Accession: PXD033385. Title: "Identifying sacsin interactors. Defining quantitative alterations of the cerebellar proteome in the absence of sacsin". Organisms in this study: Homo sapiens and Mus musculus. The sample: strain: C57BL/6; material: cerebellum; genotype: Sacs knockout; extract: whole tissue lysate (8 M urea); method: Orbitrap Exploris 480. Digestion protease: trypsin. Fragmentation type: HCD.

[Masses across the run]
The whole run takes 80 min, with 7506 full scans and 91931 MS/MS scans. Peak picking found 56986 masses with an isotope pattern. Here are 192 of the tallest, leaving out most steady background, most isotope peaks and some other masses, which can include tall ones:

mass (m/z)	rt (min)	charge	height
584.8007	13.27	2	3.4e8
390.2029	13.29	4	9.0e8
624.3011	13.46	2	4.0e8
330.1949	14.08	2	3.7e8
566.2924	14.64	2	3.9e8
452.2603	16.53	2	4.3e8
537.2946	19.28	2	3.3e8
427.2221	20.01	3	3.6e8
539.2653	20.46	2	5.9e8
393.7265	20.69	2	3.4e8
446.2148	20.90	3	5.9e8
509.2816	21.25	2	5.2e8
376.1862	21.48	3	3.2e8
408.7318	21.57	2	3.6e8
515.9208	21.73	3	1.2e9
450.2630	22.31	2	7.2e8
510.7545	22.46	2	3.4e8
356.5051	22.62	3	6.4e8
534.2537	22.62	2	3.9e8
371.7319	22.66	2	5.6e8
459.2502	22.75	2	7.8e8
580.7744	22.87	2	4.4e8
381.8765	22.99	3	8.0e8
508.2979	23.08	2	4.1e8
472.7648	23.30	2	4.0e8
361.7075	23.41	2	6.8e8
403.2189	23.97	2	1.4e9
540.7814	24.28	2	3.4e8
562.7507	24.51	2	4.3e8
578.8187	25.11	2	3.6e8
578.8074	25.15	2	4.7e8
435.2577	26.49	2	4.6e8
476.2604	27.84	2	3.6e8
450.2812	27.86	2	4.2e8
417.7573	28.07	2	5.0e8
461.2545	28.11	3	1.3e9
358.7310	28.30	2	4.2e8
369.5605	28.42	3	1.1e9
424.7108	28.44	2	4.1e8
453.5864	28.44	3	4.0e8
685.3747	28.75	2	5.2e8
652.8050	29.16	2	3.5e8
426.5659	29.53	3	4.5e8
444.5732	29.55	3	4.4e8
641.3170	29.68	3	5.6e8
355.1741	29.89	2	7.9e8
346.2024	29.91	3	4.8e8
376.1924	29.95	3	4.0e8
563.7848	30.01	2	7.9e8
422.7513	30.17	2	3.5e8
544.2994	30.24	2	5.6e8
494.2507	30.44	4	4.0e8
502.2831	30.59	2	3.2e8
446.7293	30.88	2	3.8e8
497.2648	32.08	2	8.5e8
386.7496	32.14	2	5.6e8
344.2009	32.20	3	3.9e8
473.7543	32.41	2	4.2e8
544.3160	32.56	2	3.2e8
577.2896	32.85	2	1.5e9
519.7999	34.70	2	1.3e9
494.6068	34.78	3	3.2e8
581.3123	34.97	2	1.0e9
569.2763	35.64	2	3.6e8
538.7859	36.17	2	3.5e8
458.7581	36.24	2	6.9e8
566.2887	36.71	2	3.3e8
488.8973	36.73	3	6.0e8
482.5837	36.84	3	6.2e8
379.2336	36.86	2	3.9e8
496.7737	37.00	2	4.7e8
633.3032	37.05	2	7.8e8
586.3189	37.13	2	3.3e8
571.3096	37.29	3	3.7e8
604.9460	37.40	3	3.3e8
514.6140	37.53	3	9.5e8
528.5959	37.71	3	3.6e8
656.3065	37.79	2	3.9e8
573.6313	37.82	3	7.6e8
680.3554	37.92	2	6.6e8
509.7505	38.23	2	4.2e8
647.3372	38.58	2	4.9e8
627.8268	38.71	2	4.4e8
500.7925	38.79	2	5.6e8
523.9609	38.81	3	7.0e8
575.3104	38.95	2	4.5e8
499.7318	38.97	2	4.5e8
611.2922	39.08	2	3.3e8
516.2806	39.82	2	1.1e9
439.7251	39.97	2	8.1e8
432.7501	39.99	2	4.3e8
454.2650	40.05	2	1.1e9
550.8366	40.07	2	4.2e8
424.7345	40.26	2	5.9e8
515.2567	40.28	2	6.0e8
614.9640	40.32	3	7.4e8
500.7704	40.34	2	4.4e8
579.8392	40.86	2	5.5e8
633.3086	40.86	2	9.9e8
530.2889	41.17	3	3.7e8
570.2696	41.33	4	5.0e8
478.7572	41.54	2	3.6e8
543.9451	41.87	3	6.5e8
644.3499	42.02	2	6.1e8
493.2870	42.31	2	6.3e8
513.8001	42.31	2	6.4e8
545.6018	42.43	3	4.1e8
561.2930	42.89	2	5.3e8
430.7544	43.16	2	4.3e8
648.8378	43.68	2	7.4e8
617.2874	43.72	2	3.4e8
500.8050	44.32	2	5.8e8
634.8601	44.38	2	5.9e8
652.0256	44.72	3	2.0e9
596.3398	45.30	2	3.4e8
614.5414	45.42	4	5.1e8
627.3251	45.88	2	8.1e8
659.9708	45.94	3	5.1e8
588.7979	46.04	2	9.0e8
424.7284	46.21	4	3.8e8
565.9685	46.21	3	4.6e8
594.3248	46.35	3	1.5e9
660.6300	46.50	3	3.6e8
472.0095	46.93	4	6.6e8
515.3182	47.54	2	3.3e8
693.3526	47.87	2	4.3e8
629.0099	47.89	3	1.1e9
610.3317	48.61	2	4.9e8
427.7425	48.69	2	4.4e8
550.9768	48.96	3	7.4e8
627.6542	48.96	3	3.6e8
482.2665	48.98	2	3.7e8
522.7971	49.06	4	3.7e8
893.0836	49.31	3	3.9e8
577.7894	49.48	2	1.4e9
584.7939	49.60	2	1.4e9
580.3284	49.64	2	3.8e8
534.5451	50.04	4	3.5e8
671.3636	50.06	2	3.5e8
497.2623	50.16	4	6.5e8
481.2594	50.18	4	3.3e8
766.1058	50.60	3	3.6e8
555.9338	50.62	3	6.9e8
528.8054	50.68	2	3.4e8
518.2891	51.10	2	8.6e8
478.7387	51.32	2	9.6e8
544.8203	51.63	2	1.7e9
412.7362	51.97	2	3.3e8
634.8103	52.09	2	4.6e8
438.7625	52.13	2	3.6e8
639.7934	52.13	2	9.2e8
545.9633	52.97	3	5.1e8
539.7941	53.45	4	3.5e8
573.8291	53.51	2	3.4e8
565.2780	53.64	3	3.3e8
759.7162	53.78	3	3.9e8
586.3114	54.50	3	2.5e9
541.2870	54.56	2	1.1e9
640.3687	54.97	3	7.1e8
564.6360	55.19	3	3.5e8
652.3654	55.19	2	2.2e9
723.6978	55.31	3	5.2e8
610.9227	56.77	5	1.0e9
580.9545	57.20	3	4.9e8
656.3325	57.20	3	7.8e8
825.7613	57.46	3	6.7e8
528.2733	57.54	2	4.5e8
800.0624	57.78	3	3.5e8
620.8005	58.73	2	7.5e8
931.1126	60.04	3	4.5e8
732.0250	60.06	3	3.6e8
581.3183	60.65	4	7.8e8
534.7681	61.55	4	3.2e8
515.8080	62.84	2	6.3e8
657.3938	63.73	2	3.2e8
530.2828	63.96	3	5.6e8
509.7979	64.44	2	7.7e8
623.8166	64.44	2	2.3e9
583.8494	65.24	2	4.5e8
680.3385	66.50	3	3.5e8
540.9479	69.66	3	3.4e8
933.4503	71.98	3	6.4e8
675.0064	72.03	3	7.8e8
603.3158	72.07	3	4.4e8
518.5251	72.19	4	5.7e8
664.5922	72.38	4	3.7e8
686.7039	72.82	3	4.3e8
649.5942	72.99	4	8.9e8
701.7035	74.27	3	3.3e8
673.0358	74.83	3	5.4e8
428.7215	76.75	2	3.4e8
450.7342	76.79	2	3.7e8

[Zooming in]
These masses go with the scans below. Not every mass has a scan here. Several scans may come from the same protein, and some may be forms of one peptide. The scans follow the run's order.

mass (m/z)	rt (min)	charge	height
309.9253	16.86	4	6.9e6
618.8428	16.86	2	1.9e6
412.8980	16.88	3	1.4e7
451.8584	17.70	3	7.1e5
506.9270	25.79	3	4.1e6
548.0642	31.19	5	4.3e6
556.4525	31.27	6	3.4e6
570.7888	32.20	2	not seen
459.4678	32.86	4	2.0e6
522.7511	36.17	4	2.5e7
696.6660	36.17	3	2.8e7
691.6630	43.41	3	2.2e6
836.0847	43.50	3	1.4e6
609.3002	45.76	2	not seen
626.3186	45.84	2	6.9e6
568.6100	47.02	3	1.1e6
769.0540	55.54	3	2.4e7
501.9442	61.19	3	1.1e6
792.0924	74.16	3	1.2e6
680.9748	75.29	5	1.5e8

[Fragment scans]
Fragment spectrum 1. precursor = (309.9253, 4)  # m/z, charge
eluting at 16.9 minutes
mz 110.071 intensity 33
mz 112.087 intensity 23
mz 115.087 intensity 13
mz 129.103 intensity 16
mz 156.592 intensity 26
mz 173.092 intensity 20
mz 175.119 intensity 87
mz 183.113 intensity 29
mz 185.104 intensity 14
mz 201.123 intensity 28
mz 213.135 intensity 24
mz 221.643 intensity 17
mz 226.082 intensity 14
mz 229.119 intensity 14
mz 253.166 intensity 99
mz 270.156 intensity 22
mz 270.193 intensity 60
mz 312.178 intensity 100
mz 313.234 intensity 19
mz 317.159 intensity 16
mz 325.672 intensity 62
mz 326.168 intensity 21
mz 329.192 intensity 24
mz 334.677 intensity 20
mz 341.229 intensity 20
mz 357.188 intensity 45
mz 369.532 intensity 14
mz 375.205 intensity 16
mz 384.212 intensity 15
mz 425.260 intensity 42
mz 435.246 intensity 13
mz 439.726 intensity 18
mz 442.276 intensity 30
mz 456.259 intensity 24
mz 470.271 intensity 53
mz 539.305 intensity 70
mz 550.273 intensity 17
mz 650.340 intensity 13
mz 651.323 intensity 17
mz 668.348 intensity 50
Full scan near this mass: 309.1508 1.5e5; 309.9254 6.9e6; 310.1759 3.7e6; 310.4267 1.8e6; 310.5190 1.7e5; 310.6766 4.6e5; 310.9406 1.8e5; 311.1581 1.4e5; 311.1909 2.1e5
Possible identities:
#1 LRAEVENLHR (99%)
From: Myelin-oligodendrocyte glycoprotein (Mog, Q61885)
Fragment annotation:
  175.119 y1 +R
  312.178 y2 +H
  156.592 y2^2
  425.260 y3 +L
  213.135 y3^2
  539.305 y4 +N
  270.156 y4^2
  668.348 y5 +E
  334.677 y5^2
  384.212 y6^2 +V
  375.205 y9^3 +RAE
  270.193 b2 +LR
  341.229 b3 +A
  470.271 b4 +E
  650.340 y5-H2O
  651.323 y5-NH3
  325.672 y5-H2O^2
  326.168 y5-NH3^2
  439.726 y7-H2O^2
  253.166 b2-NH3
  313.234 a3
  442.276 a4
  201.123 int(EV-CO)
  229.119 int(EV)
  357.188 int(RAE)
  456.259 int(RAEV)
  110.071 Imm-H
  112.087 Imm-R-NH3

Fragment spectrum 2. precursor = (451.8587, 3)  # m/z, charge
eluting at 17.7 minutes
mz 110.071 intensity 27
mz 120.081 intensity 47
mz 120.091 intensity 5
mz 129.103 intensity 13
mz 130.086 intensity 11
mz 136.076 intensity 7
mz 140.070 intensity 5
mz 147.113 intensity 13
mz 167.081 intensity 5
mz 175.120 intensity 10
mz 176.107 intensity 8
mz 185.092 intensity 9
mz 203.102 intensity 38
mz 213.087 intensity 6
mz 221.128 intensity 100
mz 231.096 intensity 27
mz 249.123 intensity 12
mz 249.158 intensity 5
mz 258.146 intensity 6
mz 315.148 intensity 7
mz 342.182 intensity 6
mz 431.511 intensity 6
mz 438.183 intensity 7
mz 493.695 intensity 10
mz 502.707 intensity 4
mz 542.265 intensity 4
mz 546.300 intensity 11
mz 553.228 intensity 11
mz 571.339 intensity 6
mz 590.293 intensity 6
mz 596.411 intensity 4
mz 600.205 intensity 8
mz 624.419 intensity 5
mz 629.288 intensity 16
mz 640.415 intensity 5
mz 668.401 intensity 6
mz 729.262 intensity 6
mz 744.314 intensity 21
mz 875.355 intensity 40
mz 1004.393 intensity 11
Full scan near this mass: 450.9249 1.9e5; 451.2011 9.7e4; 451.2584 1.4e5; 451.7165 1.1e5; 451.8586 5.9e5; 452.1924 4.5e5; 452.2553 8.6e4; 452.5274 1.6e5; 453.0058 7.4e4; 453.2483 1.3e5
Possible identities:
#1 TFTEMDSHEEK (99%)
From: Coatomer subunit delta (Arcn1, Q5XJY5)
Fragment annotation:
  147.113 y1 +K
  203.102 y3^2 +EE
  542.265 y4 +H
  629.288 y5 +S
  315.148 y5^2
  744.314 y6 +D
  875.355 y7 +M
  438.183 y7^2
  1004.393 y8 +E
  502.707 y8^2
  553.228 y9^2 +T
  249.123 b2 +TF
  129.103 y1-H2O
  130.086 y1-NH3
  258.146 y2-H2O
  493.695 y8-H2O^2
  221.128 a2
  213.087 int(TE-H2O)
  231.096 int(TE)
  110.071 Imm-H
  120.081 Imm-F

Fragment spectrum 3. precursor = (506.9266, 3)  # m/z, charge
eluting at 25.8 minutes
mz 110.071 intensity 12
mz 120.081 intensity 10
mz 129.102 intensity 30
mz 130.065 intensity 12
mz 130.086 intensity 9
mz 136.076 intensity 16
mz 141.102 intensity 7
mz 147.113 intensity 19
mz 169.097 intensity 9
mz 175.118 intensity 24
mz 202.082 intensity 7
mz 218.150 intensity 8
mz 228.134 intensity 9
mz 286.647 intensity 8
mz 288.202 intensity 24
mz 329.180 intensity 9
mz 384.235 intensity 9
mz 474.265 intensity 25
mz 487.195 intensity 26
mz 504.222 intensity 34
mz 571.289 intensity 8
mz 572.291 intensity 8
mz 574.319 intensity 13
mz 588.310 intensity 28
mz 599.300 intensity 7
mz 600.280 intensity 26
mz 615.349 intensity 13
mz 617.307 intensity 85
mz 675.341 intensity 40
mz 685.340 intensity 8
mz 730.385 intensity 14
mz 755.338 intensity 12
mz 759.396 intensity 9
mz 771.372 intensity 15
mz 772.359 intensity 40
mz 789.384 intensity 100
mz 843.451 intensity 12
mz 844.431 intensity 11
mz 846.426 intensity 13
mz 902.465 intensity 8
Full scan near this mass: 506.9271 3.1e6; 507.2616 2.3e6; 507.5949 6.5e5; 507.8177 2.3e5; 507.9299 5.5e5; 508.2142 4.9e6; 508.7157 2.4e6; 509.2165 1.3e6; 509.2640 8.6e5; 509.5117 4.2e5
Possible identities:
#1 KC(+57.02)TNILNSNGELR (99%)
From: Calcium-transporting ATPase (Atp2b3, Q0VF55)
Fragment annotation:
  175.118 y1 +R
  288.202 y2 +L
  474.265 y4 +GE
  588.310 y5 +N
  675.341 y6 +S
  789.384 y7 +N
  902.465 y8 +L
  504.222 b4
  617.307 b5 +I
  730.385 b6 +L
  844.431 b7 +N
  771.372 y7-H2O
  772.359 y7-NH3
  487.195 b4-NH3
  599.300 b5-H2O
  600.280 b5-NH3
  202.082 int(NS)
  228.134 int(NI)
  329.180 int(TNI)

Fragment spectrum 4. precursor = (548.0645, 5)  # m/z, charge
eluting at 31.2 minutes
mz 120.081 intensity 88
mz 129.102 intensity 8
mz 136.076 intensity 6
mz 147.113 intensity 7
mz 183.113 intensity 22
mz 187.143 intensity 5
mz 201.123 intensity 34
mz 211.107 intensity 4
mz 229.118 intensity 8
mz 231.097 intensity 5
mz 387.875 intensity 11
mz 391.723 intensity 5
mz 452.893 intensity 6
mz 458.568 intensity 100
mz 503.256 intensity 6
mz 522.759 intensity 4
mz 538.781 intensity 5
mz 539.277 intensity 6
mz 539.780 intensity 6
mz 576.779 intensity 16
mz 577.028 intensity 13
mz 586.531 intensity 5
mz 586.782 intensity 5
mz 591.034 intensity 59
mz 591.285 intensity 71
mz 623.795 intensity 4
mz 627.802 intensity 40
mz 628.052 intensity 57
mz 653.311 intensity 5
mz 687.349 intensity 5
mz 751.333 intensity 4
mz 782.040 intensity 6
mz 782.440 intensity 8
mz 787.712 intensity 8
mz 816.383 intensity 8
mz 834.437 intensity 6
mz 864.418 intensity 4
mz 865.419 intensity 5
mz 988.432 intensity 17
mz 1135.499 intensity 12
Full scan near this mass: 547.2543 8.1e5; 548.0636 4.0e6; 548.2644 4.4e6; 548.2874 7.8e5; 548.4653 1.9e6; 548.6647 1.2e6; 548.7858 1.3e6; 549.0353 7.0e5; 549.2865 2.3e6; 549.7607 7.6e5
Possible identities:
#1 TVLSANADHMAQIEGLM(+15.99)DDVDFKAK picked at isotope +1 (45%)
#2 TVLSAN(+0.98)ADHMAQIEGLM(+15.99)DDVDFKAK (10%)
From: Hypoxia up-regulated protein 1 (Hyou1, Q9JKR6), if the peptide is right
Fragment annotation under the best match:
  147.113 y1 +K
  627.802 y11^2
  201.123 b2 +TV
  129.102 y1-H2O
  183.113 b2-H2O
  120.081 Imm-F

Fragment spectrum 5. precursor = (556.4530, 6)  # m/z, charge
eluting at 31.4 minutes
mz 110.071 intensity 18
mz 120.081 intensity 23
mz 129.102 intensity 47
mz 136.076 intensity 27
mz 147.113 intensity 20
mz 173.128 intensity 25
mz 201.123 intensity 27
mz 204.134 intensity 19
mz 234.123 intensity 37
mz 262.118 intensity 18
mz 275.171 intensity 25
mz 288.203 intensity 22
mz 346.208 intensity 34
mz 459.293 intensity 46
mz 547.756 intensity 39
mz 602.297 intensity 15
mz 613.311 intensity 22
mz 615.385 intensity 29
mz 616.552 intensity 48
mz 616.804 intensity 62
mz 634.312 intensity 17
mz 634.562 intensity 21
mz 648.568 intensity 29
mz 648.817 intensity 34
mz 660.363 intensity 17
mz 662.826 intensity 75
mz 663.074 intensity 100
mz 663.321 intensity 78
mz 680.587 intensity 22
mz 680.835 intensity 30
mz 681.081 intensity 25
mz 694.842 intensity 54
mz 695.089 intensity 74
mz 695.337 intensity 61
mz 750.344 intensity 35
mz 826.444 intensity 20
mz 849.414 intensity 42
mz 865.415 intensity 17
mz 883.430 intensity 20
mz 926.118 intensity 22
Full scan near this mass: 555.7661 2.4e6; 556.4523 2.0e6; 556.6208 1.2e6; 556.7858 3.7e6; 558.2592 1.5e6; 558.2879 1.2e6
Possible identities: unidentified

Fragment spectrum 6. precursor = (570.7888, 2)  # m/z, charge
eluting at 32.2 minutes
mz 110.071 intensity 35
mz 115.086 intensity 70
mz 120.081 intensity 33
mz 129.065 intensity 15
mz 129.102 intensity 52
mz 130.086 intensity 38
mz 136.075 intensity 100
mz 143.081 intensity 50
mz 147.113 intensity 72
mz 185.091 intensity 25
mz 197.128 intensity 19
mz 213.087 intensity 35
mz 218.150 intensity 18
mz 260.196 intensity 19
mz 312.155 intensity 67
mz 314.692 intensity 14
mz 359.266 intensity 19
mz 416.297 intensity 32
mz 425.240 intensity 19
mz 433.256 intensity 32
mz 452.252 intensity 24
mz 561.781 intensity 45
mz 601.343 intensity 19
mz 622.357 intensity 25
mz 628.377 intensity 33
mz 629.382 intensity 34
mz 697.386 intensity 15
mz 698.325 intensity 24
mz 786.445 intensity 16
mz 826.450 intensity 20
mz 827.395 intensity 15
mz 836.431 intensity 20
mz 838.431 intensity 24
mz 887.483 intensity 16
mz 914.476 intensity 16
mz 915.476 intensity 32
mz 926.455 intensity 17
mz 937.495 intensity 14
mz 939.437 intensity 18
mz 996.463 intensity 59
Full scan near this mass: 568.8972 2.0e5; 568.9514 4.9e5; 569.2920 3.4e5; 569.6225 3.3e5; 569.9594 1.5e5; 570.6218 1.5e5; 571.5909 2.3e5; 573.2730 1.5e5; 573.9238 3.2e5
Possible identities:
#1 QGEGFAVYAAK (99%)
From: Dystrophia myotonica WD repeat-containing protein (Dmwd, Q08274)
Fragment annotation:
  147.113 y1 +K
  218.150 y2 +A
  452.252 y4 +YA
  622.357 y6 +AV
  826.450 y8 +GF
  129.102 y1-H2O
  130.086 y1-NH3
  561.781 p-H2O^2
  120.081 Imm-F
  136.075 Imm-Y

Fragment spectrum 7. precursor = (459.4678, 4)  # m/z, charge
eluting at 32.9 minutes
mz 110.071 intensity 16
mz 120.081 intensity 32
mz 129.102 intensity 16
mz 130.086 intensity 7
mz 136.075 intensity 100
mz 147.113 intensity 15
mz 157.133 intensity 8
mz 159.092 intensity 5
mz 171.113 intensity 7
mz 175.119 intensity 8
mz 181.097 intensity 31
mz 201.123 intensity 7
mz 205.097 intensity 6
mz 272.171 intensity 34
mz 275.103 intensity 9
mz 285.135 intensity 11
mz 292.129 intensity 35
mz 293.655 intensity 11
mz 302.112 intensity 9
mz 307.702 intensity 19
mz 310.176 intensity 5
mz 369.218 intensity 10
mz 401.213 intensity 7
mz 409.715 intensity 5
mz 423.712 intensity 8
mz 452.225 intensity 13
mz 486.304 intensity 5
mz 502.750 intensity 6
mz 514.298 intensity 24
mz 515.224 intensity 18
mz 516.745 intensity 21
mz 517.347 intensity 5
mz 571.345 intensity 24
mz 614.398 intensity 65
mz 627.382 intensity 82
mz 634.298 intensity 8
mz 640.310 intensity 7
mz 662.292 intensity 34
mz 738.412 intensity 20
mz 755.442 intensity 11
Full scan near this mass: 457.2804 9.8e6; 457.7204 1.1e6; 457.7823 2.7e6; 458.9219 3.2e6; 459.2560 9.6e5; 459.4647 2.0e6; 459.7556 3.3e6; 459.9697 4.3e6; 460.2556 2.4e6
Possible identities:
#1 RRDSAPYGEYGSWYK (99%)
From: Kinesin light chain (Klc2, Q91YS4)
Fragment annotation:
  147.113 y1 +K
  310.176 y2 +Y
  640.310 y5 +GSW
  293.655 b5^2
  423.712 b7^2 +PY
  452.225 b8^2 +G
  516.745 b9^2 +E
  129.102 y1-H2O
  130.086 y1-NH3
  136.075 Imm-Y
  159.092 Imm-W

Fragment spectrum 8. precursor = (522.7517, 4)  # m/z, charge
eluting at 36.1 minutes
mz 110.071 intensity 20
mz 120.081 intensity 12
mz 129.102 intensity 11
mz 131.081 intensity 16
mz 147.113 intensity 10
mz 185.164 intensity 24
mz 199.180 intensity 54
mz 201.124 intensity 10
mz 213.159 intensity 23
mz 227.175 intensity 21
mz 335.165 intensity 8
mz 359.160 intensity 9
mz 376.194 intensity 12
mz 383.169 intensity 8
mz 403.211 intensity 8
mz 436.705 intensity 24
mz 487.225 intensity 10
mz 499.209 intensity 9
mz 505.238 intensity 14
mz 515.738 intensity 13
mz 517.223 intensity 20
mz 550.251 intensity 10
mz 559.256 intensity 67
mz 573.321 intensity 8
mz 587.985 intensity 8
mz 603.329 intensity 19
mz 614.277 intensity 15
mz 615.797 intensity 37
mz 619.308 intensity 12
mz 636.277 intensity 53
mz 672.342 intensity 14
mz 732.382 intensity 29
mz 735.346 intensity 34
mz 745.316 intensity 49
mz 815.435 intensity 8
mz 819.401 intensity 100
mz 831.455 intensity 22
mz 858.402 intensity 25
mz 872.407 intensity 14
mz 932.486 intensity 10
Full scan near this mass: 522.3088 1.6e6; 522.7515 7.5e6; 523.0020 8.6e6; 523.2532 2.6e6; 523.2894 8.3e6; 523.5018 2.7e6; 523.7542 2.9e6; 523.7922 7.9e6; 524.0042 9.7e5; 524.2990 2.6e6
Possible identities:
#1 SADKDPMLLSGTHVMEGSGR (99%)
From: Calcium-transporting ATPase (Atp2b3, Q0VF55)
Fragment annotation:
  376.194 y4
  505.238 y5 +E
  636.277 y6 +M
  735.346 y7 +V
  872.407 y8 +H
  436.705 y8^2
  487.225 y9^2 +T
  515.738 y10^2 +G
  559.256 y11^2 +S
  615.797 y12^2 +L
  672.342 y13^2 +L
  517.223 b5
  614.277 b6 +P
  745.316 b7 +M
  858.402 b8 +L
  550.251 y11-H2O^2
  499.209 b5-H2O
  131.081 a2
  201.124 int(LS)
  383.169 int(SGTH)
  110.071 Imm-H
Probably co-isolated: LLSETVMPR [z=2] - b2 227.175, y3 403.211, y5 603.329, y7 819.401, y8 932.486

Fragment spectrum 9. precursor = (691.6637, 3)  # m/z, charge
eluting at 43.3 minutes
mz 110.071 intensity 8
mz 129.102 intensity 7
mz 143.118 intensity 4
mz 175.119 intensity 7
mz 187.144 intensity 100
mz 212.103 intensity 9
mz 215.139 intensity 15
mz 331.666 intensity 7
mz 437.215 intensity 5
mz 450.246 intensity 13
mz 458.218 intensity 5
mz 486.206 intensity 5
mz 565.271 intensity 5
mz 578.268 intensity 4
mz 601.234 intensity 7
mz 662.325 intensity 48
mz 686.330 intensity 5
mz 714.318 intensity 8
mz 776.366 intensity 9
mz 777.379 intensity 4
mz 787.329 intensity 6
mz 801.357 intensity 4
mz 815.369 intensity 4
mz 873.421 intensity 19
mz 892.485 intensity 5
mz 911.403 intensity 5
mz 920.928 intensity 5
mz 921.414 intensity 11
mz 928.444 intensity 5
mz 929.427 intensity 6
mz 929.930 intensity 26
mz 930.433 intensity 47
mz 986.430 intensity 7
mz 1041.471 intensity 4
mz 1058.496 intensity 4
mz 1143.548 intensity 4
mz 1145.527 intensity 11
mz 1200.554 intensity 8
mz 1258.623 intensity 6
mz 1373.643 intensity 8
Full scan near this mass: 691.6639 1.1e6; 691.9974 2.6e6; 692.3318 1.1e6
Possible identities:
#1 TIGSFGHDLSQGPNPDFQR (99%)
From: Pyridoxal phosphate homeostasis protein (Plpbp, Q9Z2Y8)
Fragment annotation:
  175.119 y1 +R
  450.246 y3 +FQ
  565.271 y4 +D
  662.325 y5 +P
  331.666 y5^2
  776.366 y6 +N
  873.421 y7 +P
  437.215 y7^2
  930.433 y8 +G
  1058.496 y9 +Q
  1145.527 y10 +S
  1258.623 y11 +L
  1373.643 y12 +D
  929.930 y17^2
  215.139 b2 +TI
  815.369 b8
  928.444 b9 +L
  1143.548 b11 +SQ
  1200.554 b12 +G
  1041.471 y9-NH3
  920.928 y17-H2O^2
  921.414 y17-NH3^2
  187.144 a2
  212.103 int(PN)
  110.071 Imm-H

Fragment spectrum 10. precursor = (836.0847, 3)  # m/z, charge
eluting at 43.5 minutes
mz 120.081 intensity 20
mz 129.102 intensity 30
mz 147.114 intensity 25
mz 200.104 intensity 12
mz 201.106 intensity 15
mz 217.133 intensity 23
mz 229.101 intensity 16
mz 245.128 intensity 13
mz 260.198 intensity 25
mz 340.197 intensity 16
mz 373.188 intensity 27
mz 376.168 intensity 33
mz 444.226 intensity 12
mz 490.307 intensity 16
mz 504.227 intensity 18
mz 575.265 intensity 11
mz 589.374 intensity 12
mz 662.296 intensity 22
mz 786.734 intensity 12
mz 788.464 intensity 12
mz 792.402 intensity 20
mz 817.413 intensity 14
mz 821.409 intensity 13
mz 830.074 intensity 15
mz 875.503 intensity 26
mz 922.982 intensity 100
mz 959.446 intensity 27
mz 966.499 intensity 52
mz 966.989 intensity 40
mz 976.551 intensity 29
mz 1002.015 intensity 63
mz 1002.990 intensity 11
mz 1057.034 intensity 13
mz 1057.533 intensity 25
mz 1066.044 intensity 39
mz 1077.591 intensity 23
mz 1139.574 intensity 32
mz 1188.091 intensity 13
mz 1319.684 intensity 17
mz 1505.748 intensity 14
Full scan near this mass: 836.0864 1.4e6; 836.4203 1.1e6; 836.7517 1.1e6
Possible identities:
#1 MPFQASPGGKGEGGGATTSAQVMVIK (99%)
From: Methyl-CpG-binding protein 2 (Mecp2, Q9Z2D6)
Fragment annotation:
  147.114 y1 +K
  260.198 y2 +I
  490.307 y4 +MV
  589.374 y5 +V
  788.464 y7 +AQ
  875.503 y8 +S
  976.551 y9 +T
  1077.591 y10 +T
  1319.684 y14
  1505.748 y16 +GE
  922.982 y20^2
  966.499 y21^2 +S
  1002.015 y22^2 +A
  1066.044 y23^2 +Q
  1139.574 y24^2 +F
  1188.091 y25^2 +P
  792.402 y25^3
  229.101 b2 +MP
  376.168 b3 +F
  504.227 b4 +Q
  575.265 b5 +A
  662.296 b6 +S
  959.446 b21^2
  129.102 y1-H2O
  1057.034 y23-H2O^2
  1057.533 y23-NH3^2
  201.106 a2
  830.074 p-H2O^3
  200.104 int(QA)
  217.133 int(PF-CO)
  245.128 int(PF)
  340.197 int(PGGK)
  373.188 int(PFQ)
  444.226 int(PFQA)
  120.081 Imm-F

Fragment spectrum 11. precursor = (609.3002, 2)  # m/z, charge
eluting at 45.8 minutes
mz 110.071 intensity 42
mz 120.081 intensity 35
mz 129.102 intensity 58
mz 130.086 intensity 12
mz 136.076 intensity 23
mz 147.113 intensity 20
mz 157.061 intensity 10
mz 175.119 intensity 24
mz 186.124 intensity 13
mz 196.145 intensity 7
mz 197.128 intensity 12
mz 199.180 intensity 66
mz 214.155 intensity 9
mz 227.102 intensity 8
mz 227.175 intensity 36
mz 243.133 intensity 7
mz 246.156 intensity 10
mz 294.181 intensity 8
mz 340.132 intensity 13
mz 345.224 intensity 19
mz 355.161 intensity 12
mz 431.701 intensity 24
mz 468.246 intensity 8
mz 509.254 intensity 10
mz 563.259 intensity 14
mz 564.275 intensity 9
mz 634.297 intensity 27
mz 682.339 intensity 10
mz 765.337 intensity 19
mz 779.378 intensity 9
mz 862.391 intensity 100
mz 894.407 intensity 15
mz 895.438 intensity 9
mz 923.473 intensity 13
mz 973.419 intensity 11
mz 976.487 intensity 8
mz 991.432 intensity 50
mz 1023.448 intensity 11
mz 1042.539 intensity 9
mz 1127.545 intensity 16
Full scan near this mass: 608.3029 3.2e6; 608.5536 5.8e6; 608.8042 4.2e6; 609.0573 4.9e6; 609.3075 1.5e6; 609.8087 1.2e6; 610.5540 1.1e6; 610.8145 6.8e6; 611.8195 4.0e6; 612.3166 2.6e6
Possible identities:
#1 IIEPMACDGLR (90%)
From: Calcium-transporting ATPase (Atp2b3, Q0VF55)
Fragment annotation:
  175.119 y1 +R
  345.224 y3 +GL
  563.259 y5 +CD
  634.297 y6 +A
  765.337 y7 +M
  862.391 y8 +P
  431.701 y8^2
  991.432 y9 +E
  227.175 b2 +II
  973.419 y9-H2O
  199.180 a2
  227.102 int(EP)
  243.133 int(IE)

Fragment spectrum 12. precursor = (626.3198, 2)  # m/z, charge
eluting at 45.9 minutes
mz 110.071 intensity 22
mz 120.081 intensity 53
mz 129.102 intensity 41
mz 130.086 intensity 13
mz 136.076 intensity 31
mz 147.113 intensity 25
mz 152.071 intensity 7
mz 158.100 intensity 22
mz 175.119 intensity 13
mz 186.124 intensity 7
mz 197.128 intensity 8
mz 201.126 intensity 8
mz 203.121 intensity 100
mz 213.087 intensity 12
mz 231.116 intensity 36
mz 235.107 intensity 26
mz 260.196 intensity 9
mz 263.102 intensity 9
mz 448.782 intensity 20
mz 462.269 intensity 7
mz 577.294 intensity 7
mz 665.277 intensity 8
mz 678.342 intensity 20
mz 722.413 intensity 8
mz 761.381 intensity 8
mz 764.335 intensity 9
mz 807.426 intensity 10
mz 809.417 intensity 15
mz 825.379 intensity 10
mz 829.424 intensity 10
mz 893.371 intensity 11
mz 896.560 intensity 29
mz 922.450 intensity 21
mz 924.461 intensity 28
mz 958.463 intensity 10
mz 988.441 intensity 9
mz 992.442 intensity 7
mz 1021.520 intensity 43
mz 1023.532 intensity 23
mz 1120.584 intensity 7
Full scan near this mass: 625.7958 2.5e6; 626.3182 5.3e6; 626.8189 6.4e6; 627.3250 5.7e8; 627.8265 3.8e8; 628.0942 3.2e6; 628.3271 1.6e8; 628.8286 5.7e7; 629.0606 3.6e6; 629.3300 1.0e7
Possible identities: unassigned

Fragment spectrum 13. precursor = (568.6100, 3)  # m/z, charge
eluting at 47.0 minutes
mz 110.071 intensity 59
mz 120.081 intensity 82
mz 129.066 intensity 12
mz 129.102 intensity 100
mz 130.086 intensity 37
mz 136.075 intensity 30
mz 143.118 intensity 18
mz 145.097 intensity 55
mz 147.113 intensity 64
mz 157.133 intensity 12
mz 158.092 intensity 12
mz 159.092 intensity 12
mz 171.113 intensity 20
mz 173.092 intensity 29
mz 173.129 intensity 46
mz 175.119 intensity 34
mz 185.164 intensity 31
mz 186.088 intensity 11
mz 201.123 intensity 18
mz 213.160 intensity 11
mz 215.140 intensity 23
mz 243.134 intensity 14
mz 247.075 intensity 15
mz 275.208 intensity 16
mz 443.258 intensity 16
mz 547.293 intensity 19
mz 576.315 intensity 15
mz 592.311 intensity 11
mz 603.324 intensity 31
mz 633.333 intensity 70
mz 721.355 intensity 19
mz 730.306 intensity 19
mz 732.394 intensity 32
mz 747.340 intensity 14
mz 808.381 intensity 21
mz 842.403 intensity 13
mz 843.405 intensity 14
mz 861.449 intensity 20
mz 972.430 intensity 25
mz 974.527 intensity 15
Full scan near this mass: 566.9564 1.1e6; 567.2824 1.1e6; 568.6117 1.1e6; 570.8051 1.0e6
Possible identities:
#1 MDFQHAIEVGSTNVR (99%)
From: Pyridoxal phosphate homeostasis protein (Plpbp, Q9Z2Y8)
Fragment annotation:
  175.119 y1 +R
  576.315 y5
  633.333 y6 +G
  732.394 y7 +V
  861.449 y8 +E
  974.527 y9 +I
  247.075 b2 +MD
  730.306 b6
  972.430 b8 +IE
  158.092 y1-NH3
  110.071 Imm-H
  120.081 Imm-F

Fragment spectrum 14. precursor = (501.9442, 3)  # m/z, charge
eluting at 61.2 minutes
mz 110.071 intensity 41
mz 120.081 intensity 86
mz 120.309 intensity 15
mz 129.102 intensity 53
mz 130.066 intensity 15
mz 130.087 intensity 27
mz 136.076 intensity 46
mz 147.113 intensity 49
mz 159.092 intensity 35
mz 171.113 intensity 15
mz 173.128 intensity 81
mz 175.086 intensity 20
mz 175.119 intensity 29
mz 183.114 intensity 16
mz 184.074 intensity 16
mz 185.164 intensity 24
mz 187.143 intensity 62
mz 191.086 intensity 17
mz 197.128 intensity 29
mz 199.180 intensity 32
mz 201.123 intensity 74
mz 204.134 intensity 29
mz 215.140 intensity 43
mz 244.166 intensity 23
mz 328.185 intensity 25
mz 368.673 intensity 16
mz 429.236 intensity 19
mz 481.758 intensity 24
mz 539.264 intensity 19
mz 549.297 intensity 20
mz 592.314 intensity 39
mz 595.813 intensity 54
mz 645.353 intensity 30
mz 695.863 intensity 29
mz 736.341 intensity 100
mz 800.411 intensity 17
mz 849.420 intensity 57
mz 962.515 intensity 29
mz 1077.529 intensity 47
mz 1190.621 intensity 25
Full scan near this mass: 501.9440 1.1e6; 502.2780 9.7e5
Possible identities:
#1 ITVLDLISC(+57.02)REGK (99%)
From: Dual specificity protein phosphatase 10 (Dusp10, Q9ESS0)
Fragment annotation:
  147.113 y1 +K
  204.134 y2 +G
  736.341 y6
  368.673 y6^2
  849.420 y7 +I
  962.515 y8 +L
  481.758 y8^2
  1077.529 y9 +D
  539.264 y9^2
  1190.621 y10 +L
  595.813 y10^2
  645.353 y11^2 +V
  695.863 y12^2 +T
  215.140 b2 +IT
  129.102 y1-H2O
  130.087 y1-NH3
  197.128 b2-H2O
  187.143 a2
  173.128 int(TV-CO)
  183.114 int(TV-H2O)
  201.123 int(TV)
  328.185 int(VLD)
  429.236 int(TVLD)

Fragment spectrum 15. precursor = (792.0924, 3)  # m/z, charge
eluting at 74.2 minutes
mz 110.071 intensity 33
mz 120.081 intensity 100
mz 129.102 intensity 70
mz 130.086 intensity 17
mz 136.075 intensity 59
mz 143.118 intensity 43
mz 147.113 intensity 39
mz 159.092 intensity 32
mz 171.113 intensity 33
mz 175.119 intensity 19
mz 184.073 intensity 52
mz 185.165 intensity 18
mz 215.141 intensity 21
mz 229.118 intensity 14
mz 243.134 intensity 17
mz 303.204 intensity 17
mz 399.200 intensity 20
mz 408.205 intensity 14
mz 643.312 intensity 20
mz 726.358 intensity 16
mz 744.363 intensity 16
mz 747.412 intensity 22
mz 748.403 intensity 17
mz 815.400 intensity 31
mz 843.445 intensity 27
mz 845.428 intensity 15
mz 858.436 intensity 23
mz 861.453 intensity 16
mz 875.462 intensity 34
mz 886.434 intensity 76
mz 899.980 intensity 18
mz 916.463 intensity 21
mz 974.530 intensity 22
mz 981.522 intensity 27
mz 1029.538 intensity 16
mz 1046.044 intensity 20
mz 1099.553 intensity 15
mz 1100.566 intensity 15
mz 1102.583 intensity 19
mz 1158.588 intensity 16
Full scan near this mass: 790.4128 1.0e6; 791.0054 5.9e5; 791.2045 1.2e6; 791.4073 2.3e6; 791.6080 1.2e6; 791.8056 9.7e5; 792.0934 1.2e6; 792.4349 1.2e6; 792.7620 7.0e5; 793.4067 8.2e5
Possible identities:
#1 AVLEYLTAEILELAGNAARDNK (90%)
From: Histone H2A type 1-B (H2ac4, C0HKE1) (or a close relative)
Fragment annotation:
  147.113 y1 +K
  845.428 y8
  916.463 y9 +A
  1029.538 y10 +L
  1158.588 y11 +E
  843.445 y16^2
  899.980 y17^2 +L
  981.522 y18^2 +Y
  1046.044 y19^2 +E
  1102.583 y20^2 +L
  171.113 b2 +AV
  129.102 y1-H2O
  130.086 y1-NH3
  748.403 y14-H2O^2
  143.118 a2
  136.075 Imm-Y

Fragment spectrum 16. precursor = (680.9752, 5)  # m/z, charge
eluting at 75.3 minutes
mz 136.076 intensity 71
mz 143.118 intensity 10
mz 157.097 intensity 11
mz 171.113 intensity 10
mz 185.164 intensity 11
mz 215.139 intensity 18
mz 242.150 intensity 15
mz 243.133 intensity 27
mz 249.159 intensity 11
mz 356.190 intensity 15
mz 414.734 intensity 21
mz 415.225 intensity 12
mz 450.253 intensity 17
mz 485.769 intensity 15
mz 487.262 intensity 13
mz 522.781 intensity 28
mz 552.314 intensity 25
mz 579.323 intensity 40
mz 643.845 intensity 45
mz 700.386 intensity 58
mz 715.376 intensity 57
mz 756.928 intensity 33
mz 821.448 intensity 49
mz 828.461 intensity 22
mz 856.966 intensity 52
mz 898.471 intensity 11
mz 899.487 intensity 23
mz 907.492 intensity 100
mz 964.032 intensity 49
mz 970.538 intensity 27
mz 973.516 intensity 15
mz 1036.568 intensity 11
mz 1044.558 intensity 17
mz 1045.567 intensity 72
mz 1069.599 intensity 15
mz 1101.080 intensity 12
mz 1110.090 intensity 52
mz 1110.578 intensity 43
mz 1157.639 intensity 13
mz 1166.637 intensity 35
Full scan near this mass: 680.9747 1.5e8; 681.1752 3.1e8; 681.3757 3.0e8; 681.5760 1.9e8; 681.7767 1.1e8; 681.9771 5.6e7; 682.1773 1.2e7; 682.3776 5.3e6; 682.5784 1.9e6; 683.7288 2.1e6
Possible identities:
#1 VGAGAPVYLAAVLEYLTAEILELAGNAARDNKK (99%)
From: Histone H2A type 1-B (H2ac4, C0HKE1) (or a close relative)
Fragment annotation:
  973.516 y9
  487.262 y9^2
  1044.558 y10 +A
  522.781 y10^2
  1157.639 y11 +L
  579.323 y11^2
  643.845 y12^2 +E
  700.386 y13^2 +L
  756.928 y14^2 +I
  821.448 y15^2 +E
  856.966 y16^2 +A
  907.492 y17^2 +T
  964.032 y18^2 +L
  1045.567 y19^2 +Y
  1110.090 y20^2 +E
  1166.637 y21^2 +L
  157.097 b2 +VG
  356.190 b5 +AGA
  552.314 b7 +PV
  715.376 b8 +Y
  828.461 b9 +L
  970.538 b11 +AA
  1069.599 b12 +V
  1036.568 y19-H2O^2
  1101.080 y20-H2O^2
  143.118 int(AV-CO)
  171.113 int(AV)
  215.139 int(LT)
  242.150 int(AAV)
  243.133 int(LE)
  136.076 Imm-Y

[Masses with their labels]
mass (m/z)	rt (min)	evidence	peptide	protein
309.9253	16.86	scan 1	LRAEVENLHR	Mog
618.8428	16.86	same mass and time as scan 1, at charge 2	LRAEVENLHR	Mog
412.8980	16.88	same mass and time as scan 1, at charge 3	LRAEVENLHR	Mog
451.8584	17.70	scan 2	TFTEMDSHEEK	Arcn1
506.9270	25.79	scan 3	KC(+57.02)TNILNSNGELR	Atp2b3
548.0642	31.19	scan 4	TVLSANADHMAQIEGLM(+15.99)DDVDFKAK picked at isotope +1 (only a guess)	Hyou1, if the peptide is right
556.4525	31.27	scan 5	not assigned	-
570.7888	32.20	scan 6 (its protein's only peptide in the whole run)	QGEGFAVYAAK	Dmwd (rests on one peptide)
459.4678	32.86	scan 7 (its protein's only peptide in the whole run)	RRDSAPYGEYGSWYK	Klc2 (rests on one peptide)
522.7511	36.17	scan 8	SADKDPMLLSGTHVMEGSGR	Atp2b3
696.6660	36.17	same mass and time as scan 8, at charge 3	SADKDPMLLSGTHVMEGSGR	Atp2b3
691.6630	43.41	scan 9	TIGSFGHDLSQGPNPDFQR	Plpbp
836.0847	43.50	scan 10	MPFQASPGGKGEGGGATTSAQVMVIK	Mecp2
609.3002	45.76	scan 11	IIEPMACDGLR	Atp2b3
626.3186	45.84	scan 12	not assigned	-
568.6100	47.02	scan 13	MDFQHAIEVGSTNVR	Plpbp
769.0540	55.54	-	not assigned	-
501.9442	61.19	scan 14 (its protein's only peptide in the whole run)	ITVLDLISC(+57.02)REGK	Dusp10 (rests on one peptide)
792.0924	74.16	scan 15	AVLEYLTAEILELAGNAARDNK	H2ac4 (or a close relative)
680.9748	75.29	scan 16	VGAGAPVYLAAVLEYLTAEILELAGNAARDNKK	H2ac4 (or a close relative)

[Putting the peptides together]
- Scans 3, 8 and 11: 3 peptides of Calcium-transporting ATPase (Atp2b3, Q0VF55). These scans cover residues 254-273, 608-620 and 634-644 of its 1220 residues.
- Scans 9 and 13: 2 peptides of Pyridoxal phosphate homeostasis protein (Plpbp, Q9Z2Y8). These scans cover residues 182-200 and 227-241 of its 274 residues.
- Scans 15 and 16: 2 peptides of Histone H2A type 1-B (H2ac4, C0HKE1). These scans cover residues 44-76 of its 130 residues. Each could also come from a close relative.